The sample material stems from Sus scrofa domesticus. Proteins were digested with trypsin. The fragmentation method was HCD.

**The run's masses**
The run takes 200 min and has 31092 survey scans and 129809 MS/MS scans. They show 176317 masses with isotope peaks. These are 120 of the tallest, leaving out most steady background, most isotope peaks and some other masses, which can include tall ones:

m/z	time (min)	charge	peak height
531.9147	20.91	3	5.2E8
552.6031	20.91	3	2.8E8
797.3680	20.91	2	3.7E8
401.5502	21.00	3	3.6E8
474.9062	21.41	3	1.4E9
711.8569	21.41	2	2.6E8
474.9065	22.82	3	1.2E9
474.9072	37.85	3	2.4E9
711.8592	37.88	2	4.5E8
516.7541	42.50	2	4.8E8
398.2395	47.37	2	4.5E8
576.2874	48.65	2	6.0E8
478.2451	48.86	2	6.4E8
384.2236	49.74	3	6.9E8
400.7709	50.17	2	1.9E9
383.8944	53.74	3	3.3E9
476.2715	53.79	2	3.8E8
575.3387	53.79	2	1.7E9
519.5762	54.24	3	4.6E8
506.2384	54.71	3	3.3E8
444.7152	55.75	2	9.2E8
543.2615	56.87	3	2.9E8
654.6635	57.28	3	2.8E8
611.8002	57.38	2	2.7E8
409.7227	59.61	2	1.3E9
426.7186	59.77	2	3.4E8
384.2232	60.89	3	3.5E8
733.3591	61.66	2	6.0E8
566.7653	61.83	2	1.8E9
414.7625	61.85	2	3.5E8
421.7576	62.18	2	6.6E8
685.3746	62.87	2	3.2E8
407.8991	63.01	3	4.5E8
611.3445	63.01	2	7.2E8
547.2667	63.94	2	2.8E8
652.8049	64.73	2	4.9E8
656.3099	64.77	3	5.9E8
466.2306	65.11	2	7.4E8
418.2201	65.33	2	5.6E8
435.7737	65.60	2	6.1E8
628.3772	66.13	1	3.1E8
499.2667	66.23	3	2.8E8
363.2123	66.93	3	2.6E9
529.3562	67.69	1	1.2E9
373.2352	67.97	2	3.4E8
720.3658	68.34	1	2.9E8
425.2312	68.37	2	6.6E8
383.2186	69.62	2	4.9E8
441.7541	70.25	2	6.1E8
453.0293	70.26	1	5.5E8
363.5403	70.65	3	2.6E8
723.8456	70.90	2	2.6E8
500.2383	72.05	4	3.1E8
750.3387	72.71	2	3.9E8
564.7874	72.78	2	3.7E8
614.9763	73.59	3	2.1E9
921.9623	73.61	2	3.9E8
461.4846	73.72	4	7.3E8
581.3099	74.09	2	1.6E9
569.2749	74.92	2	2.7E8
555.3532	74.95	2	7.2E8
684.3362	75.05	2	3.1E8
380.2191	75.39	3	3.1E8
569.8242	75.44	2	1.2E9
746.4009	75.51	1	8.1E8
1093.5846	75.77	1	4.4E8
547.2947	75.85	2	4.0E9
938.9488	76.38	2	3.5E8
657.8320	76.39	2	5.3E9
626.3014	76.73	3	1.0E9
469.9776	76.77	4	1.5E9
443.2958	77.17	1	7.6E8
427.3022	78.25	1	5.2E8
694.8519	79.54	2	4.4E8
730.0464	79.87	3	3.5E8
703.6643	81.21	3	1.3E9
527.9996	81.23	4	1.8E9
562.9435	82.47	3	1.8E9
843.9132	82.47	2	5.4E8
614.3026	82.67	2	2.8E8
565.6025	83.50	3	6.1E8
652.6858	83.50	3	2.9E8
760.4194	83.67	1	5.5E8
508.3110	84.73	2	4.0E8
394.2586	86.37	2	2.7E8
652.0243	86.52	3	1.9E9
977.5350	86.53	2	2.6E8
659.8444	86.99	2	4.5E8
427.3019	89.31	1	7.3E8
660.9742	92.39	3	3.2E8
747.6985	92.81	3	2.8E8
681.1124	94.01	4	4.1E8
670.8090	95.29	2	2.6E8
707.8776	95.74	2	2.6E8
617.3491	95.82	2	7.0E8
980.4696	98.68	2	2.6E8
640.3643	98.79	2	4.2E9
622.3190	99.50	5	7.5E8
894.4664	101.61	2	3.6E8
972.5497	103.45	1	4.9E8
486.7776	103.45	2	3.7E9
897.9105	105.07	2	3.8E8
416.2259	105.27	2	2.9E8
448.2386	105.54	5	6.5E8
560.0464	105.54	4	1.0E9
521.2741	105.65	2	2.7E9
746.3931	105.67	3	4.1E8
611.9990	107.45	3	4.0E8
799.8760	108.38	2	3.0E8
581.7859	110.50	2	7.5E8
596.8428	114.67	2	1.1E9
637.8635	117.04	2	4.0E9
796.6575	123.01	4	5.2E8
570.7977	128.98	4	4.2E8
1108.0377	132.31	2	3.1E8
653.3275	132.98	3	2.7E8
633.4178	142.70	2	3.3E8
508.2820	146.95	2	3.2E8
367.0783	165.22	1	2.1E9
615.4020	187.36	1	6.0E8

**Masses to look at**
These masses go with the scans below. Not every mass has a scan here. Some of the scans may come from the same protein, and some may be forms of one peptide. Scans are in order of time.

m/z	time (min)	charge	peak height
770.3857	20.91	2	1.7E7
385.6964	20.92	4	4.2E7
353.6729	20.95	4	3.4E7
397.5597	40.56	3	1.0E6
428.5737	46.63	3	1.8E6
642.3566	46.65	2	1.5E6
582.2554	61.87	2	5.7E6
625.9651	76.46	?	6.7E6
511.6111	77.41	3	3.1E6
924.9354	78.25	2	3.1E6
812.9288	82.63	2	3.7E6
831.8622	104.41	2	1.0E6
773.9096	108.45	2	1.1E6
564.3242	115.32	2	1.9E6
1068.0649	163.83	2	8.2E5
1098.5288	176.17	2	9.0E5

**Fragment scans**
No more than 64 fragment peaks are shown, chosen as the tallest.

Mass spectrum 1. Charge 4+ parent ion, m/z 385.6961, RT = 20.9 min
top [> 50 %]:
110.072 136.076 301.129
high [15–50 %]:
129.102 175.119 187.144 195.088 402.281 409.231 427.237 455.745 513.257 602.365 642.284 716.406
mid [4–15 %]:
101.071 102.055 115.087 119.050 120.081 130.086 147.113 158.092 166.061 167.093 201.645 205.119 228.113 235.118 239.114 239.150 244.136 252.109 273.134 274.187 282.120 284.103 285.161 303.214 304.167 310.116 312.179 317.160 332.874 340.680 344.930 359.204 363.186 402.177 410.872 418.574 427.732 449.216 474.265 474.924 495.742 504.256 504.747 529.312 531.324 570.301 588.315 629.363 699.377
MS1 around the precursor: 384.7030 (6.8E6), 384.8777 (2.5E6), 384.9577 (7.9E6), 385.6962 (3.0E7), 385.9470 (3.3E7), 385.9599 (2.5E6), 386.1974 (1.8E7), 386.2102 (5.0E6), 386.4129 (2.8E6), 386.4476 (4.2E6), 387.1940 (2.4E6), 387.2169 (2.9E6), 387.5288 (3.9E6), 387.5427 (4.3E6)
Possible identities:
1) KFVDPGTDRDPHR, 90%
From: Caveolin-2 (CAV2, Q2QLE2)
Peak identities: 175.12 -> y(1); 312.18 -> y(2); 409.23 -> y(3); 205.12 -> y(3)^2; 340.68 -> y(5)^2; 158.09 -> y(1)-17; 285.16 -> b(5)-18^2; 642.28 -> int PGTDRD; 110.07 -> imm. H; 120.08 -> imm. F

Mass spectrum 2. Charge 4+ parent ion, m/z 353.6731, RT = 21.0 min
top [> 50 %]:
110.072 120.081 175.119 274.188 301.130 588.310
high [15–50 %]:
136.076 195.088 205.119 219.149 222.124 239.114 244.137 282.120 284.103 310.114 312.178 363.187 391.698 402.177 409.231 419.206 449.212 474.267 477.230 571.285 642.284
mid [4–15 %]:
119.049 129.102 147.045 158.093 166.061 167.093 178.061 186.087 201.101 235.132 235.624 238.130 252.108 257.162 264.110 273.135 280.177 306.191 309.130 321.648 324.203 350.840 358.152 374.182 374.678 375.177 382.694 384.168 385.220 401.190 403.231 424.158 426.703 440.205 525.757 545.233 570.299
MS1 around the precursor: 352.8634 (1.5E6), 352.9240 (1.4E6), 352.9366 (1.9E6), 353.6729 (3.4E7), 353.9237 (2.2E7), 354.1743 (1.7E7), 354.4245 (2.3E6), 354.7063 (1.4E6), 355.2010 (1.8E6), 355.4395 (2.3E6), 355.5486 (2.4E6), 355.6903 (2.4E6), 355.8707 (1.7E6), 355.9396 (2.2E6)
Compared with scan 1, the neutral mass is about 128.09 Da lighter. Shared peaks include scan 1's y(1), y(2), y(3) and y(3)^2.
Possible identities:
1) FVDPGTDRDPHR, 90%
From: Caveolin-2 (CAV2, Q2QLE2)
Peak identities: 175.12 -> y(1); 312.18 -> y(2); 409.23 -> y(3); 205.12 -> y(3)^2; 477.23 -> y(8)^2; 525.76 -> y(9)^2; 350.84 -> y(9)^3; 158.09 -> y(1)-17; 440.21 -> y(7)-17^2; 219.15 -> a(2); 642.28 -> int PGTDRD; 110.07 -> imm. H; 120.08 -> imm. F

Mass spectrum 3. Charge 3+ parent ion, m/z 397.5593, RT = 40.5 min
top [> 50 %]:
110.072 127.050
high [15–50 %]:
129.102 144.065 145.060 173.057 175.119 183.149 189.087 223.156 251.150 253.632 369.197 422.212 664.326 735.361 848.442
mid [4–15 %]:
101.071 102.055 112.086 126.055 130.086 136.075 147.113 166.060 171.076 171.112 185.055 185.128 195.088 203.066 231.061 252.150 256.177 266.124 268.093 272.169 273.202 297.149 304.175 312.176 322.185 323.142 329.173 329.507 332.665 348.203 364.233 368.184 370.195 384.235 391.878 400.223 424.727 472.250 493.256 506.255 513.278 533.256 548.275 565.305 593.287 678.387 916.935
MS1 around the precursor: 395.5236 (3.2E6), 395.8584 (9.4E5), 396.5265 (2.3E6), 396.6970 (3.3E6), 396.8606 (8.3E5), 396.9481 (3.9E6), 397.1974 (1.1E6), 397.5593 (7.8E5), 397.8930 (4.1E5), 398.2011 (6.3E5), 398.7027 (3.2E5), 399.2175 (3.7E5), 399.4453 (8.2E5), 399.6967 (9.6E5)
Possible identities:
1) RVQELDRFK, 85%
From: X-ray repair cross-complementing protein 6 (XRCC6, A0A8D0R2T4)
Peak identities: 147.11 -> y(1); 565.31 -> y(4); 678.39 -> y(5); 256.18 -> b(2); 384.24 -> b(3); 513.28 -> b(4); 129.10 -> y(1)-18; 130.09 -> y(1)-17; 548.28 -> y(4)-17; 391.88 -> prec-17^3; 101.07 -> imm. Q; 102.06 -> imm. E; 112.09 -> imm. R-17

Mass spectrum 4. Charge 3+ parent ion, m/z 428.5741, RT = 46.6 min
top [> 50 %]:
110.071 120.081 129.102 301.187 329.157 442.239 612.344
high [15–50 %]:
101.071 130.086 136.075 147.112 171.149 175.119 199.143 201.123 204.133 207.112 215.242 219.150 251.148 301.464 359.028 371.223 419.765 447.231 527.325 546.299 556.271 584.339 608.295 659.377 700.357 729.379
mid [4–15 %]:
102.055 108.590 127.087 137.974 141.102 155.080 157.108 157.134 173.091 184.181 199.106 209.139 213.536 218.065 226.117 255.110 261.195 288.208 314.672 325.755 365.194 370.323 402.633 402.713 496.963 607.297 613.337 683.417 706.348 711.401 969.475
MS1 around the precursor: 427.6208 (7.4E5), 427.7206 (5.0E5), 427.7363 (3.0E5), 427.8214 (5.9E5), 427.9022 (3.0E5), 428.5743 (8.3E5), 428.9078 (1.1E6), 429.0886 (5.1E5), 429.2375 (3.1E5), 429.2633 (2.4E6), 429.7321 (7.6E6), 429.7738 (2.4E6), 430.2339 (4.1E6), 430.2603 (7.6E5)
Possible identities:
1) RGDIIGVQGSPGK, 99%
From: Lysine--tRNA ligase (KARS1, A0A8D2C300)
Peak identities: 147.11 -> y(1); 204.13 -> y(2); 301.19 -> y(3); 729.38 -> y(8); 365.19 -> y(8)^2; 329.16 -> b(3); 442.24 -> b(4); 612.34 -> b(6); 711.40 -> b(7); 129.10 -> y(1)-18; 130.09 -> y(1)-17; 556.27 -> y(6)-17; 683.42 -> a(7); 101.07 -> imm. Q

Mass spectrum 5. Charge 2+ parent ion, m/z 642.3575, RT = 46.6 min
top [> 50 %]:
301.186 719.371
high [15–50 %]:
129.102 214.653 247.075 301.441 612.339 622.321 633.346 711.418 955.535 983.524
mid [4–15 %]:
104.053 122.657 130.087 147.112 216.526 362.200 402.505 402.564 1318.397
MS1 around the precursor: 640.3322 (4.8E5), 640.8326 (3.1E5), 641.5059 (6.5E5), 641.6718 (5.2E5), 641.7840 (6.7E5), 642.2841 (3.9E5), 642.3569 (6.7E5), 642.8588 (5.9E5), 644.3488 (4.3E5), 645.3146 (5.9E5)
Same neutral mass as scan 4, in a different charge state and at about the same time. Shared peaks include scan 4's b(6), b(7), y(1) and y(3).
Possible identities:
1) RGDIIGVQGSPGK, 90%
From: Lysine--tRNA ligase (KARS1, A0A8D2C300)
Peak identities: 147.11 -> y(1); 301.19 -> y(3); 612.34 -> b(6); 711.42 -> b(7); 983.52 -> b(10); 129.10 -> y(1)-18; 130.09 -> y(1)-17; 955.54 -> a(10); 633.35 -> prec-18^2

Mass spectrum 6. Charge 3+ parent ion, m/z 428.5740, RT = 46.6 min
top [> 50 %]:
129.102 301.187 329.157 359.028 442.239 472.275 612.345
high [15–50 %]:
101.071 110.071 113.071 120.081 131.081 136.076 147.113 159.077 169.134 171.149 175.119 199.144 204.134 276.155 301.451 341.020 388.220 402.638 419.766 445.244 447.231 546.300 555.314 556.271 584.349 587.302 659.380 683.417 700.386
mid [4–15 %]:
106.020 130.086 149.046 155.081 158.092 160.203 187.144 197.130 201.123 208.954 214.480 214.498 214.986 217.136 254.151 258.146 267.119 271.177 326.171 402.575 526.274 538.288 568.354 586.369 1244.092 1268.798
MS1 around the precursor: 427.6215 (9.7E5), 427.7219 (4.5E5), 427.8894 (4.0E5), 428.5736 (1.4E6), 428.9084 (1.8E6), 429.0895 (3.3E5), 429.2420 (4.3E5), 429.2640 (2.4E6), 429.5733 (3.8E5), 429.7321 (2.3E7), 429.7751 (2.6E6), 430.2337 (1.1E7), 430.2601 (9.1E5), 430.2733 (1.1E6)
The same neutral mass as scan 5, at another charge and at about the same time. Shared peaks include scan 5's b(6), y(1) and y(3).
Possible identities:
1) RGDIIGVQGSPGK, 99%
From: Lysine--tRNA ligase (KARS1, A0A8D2C300)
Peak identities: 147.11 -> y(1); 204.13 -> y(2); 301.19 -> y(3); 388.22 -> y(4); 445.24 -> y(5); 329.16 -> b(3); 442.24 -> b(4); 612.35 -> b(6); 129.10 -> y(1)-18; 130.09 -> y(1)-17; 556.27 -> y(6)-17; 584.35 -> a(6); 101.07 -> imm. Q

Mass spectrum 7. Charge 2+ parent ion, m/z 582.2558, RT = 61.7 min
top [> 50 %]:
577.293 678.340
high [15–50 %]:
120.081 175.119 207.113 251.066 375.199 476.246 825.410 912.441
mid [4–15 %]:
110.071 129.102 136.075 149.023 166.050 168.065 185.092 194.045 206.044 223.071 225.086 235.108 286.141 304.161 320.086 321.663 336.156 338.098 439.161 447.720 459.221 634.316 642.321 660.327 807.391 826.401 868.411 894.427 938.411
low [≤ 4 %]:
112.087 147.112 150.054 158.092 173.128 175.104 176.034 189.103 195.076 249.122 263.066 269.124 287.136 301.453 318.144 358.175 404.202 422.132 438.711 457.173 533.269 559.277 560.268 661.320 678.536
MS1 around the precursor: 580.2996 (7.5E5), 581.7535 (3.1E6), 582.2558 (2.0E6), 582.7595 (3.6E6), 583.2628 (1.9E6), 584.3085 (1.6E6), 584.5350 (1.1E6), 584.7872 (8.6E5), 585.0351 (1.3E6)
Possible identities: none found

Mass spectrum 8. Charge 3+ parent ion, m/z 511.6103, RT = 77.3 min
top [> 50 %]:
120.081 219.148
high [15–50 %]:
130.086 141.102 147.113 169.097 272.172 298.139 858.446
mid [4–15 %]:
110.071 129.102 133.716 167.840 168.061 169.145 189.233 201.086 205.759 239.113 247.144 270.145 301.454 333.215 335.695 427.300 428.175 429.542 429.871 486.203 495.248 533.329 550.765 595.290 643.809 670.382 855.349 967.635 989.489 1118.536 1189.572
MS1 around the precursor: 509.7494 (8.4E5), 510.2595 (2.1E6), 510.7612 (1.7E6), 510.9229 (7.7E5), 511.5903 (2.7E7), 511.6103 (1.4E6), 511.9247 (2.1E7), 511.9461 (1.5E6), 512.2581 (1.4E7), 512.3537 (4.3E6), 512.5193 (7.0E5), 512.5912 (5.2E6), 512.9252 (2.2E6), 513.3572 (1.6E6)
Possible identities:
1) KEWLLGMLGAESAK, 50%
From: DNA topoisomerase 2-alpha (TOP2A, O46374), if the peptide is right
Peak identities: 147.11 -> y(1); 670.38 -> b(5); 335.70 -> b(5)^2; 858.45 -> b(7); 129.10 -> y(1)-18; 130.09 -> y(1)-17
Likely co-fragmented peptide: FVPAEMGMHTVSVK (3+, m/z 511.59): 247.14 -> b(2); 333.22 -> y(3); 533.33 -> y(5); 989.49 -> y(9); 1118.54 -> y(10); 1189.57 -> y(11)

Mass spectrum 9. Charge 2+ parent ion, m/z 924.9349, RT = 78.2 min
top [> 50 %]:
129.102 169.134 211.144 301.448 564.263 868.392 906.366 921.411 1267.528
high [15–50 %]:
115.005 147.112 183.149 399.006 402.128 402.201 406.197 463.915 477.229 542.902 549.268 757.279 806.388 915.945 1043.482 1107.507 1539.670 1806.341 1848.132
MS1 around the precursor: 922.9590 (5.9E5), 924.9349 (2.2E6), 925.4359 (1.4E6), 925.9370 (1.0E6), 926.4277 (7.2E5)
Possible identities:
1) LPVGSQC(cam)SVDLESASGDK, 99%
From: Tenascin (TNC, Q29116)
Peak identities: 147.11 -> y(1); 406.20 -> y(4); 477.23 -> y(5); 564.26 -> y(6); 806.39 -> y(8); 921.41 -> y(9); 1107.51 -> y(11); 1267.53 -> y(12); 1539.67 -> y(15); 868.39 -> y(17)^2; 211.14 -> b(2); 1043.48 -> b(10); 129.10 -> y(1)-18; 183.15 -> a(2); 915.95 -> prec-18^2

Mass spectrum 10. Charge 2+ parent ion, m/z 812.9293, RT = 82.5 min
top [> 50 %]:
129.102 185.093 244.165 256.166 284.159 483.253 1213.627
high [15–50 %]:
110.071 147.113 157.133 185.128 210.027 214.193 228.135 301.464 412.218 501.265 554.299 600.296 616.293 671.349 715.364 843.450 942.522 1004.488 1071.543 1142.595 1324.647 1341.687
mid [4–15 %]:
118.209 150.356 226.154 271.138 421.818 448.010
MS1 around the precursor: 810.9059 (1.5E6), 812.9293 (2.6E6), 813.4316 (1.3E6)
Possible identities:
1) (ac)-AAVQAAEVKVDGAEPK, 99%
From: Lysine--tRNA ligase (KARS1, A0A8D2C300)
Peak identities: 147.11 -> y(1); 244.17 -> y(2); 501.27 -> y(5); 616.29 -> y(6); 715.36 -> y(7); 843.45 -> y(8); 942.52 -> y(9); 1142.60 -> y(11); 1213.63 -> y(12); 1341.69 -> y(13); 671.35 -> y(13)^2; 185.09 -> b(2); 284.16 -> b(3); 412.22 -> b(4); 483.25 -> b(5); 554.30 -> b(6); 129.10 -> y(1)-18; 226.15 -> y(2)-18; 256.17 -> a(3); 228.14 -> int VQ; 271.14 -> int QAA

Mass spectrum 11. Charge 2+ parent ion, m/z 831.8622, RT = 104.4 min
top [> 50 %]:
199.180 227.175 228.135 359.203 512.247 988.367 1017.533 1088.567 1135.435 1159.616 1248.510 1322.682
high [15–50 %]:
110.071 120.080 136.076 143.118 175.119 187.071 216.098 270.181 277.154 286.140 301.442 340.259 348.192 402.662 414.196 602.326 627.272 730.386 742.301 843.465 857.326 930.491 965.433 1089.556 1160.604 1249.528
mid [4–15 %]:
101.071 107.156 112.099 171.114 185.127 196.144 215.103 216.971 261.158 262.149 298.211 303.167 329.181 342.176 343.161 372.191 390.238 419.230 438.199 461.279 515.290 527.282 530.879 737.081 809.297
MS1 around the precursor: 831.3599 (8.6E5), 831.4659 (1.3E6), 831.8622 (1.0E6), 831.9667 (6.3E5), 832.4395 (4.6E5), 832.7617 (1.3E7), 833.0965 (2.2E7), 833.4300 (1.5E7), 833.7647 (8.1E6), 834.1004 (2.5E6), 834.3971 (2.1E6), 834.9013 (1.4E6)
Possible identities:
1) ADVQLFMDDDSYSR as its M+1 isotope, 99%
From: Caveolin-2 (CAV2, Q2QLE2)
Peak identities: 175.12 -> y(1); 262.15 -> y(2); 512.25 -> y(4); 627.27 -> y(5); 742.30 -> y(6); 857.33 -> y(7); 988.37 -> y(8); 1135.44 -> y(9); 1248.51 -> y(10); 187.07 -> b(2); 286.14 -> b(3); 414.20 -> b(4); 527.28 -> b(5); 343.16 -> int DVQ; 101.07 -> imm. Q; 120.08 -> imm. F; 136.08 -> imm. Y

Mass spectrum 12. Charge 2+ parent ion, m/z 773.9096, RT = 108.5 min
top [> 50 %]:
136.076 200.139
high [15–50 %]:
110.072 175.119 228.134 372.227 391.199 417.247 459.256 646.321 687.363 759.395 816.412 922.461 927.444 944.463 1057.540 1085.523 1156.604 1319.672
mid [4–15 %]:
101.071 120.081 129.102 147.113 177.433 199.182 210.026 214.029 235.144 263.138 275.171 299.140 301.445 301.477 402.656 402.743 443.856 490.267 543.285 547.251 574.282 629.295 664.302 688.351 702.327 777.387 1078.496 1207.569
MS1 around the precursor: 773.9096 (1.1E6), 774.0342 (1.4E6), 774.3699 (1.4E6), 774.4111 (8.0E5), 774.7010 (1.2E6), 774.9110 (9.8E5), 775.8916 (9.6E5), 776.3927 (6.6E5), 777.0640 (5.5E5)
Possible identities:
1) NIYVLQELDSPGAK, 99%
From: X-ray repair cross-complementing protein 6 (XRCC6, A0A8D0R2T4)
Peak identities: 147.11 -> y(1); 275.17 -> y(3); 372.23 -> y(4); 459.26 -> y(5); 574.28 -> y(6); 687.36 -> y(7); 816.41 -> y(8); 944.46 -> y(9); 1057.54 -> y(10); 1156.60 -> y(11); 1319.67 -> y(12); 228.13 -> b(2); 391.20 -> b(3); 490.27 -> b(4); 129.10 -> y(1)-18; 927.44 -> y(9)-17; 200.14 -> a(2); 235.14 -> int YV-28; 263.14 -> int YV; 101.07 -> imm. Q; 136.08 -> imm. Y

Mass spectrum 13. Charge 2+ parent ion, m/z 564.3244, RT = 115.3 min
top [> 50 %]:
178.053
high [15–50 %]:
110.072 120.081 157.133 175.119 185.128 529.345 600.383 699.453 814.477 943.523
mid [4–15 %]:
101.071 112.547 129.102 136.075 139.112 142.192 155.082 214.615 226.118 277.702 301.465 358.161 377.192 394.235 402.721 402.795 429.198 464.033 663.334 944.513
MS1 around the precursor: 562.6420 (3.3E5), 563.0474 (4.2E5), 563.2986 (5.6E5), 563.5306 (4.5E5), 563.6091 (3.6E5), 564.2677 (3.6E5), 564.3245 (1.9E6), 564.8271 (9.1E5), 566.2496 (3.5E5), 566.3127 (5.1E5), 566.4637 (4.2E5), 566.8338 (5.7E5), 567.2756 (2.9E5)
Possible identities:
1) ALEDVAGALLR, 99%
From: Tubulin-specific chaperone D (A0A481B9W3)
Peak identities: 175.12 -> y(1); 529.35 -> y(5); 600.38 -> y(6); 699.45 -> y(7); 814.48 -> y(8); 943.52 -> y(9); 185.13 -> b(2); 429.20 -> b(4); 157.13 -> a(2); 358.16 -> int LED

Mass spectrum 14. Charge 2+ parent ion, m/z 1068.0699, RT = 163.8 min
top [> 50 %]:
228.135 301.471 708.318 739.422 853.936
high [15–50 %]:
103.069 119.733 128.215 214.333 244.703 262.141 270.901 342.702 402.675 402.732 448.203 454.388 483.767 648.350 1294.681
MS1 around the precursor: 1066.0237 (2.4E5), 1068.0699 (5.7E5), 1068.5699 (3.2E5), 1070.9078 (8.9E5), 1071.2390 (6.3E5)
Possible identities:
1) VQVTPPGFQLVFLPYADDK as its M+1 isotope, 80%
From: X-ray repair cross-complementing protein 6 (XRCC6, A0A8D0R2T4), if the peptide is right
Peak identities: 262.14 -> y(2); 448.20 -> y(4); 708.32 -> y(6); 853.94 -> y(15)^2; 228.14 -> b(2)

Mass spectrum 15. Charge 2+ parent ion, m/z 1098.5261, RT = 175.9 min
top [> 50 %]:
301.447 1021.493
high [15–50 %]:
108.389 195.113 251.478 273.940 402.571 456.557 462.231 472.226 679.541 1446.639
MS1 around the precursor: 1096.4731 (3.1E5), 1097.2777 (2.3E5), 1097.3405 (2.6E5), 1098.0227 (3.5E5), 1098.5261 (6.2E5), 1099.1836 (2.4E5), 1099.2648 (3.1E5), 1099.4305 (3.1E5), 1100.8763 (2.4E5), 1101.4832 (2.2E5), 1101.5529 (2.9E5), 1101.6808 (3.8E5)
Possible identities:
1) AFGFNVLFYDPYLADGTER as its M+1 isotope, 60%
From: C-terminal-binding protein 1 (CTBP1, A0A4X1T213), if the peptide is right
Peak identities: 462.23 -> y(4); 1021.49 -> y(9); 1446.64 -> y(12)

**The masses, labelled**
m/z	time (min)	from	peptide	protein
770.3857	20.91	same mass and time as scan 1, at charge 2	KFVDPGTDRDPHR	CAV2
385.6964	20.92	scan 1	KFVDPGTDRDPHR	CAV2
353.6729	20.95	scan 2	FVDPGTDRDPHR	CAV2
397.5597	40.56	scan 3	RVQELDRFK	XRCC6
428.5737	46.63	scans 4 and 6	RGDIIGVQGSPGK	KARS1
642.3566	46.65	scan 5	RGDIIGVQGSPGK	KARS1
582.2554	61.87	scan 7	not assigned	-
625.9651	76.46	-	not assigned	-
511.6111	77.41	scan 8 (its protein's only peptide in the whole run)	KEWLLGMLGAESAK (only a guess)	TOP2A, if the peptide is right (rests on one peptide)
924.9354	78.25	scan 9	LPVGSQC(cam)SVDLESASGDK	TNC
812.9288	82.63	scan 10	(ac)-AAVQAAEVKVDGAEPK	KARS1
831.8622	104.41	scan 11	ADVQLFMDDDSYSR as its M+1 isotope	CAV2
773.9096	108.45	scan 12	NIYVLQELDSPGAK	XRCC6
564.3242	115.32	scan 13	ALEDVAGALLR	Tubulin-specific chaperone D (A0A481B9W3)
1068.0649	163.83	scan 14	VQVTPPGFQLVFLPYADDK as its M+1 isotope (uncertain)	XRCC6, if the peptide is right
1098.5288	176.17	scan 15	AFGFNVLFYDPYLADGTER as its M+1 isotope (uncertain)	CTBP1, if the peptide is right

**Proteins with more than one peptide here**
- Scans 1, 2 and 11: 3 peptides of Caveolin-2 (CAV2, Q2QLE2). These scans cover residues 8-21 and 32-44 of its 162 residues.
- Scans 3 and 12: 2 peptides of X-ray repair cross-complementing protein 6 (XRCC6, A0A8D0R2T4). These scans cover residues 99-121 of its 607 residues. Scan 14 may belong here too.
- Scans 4, 5, 6 and 10: 2 peptides of Lysine--tRNA ligase (KARS1, A0A8D2C300). These scans cover residues 208-223 and 384-396 of its 803 residues.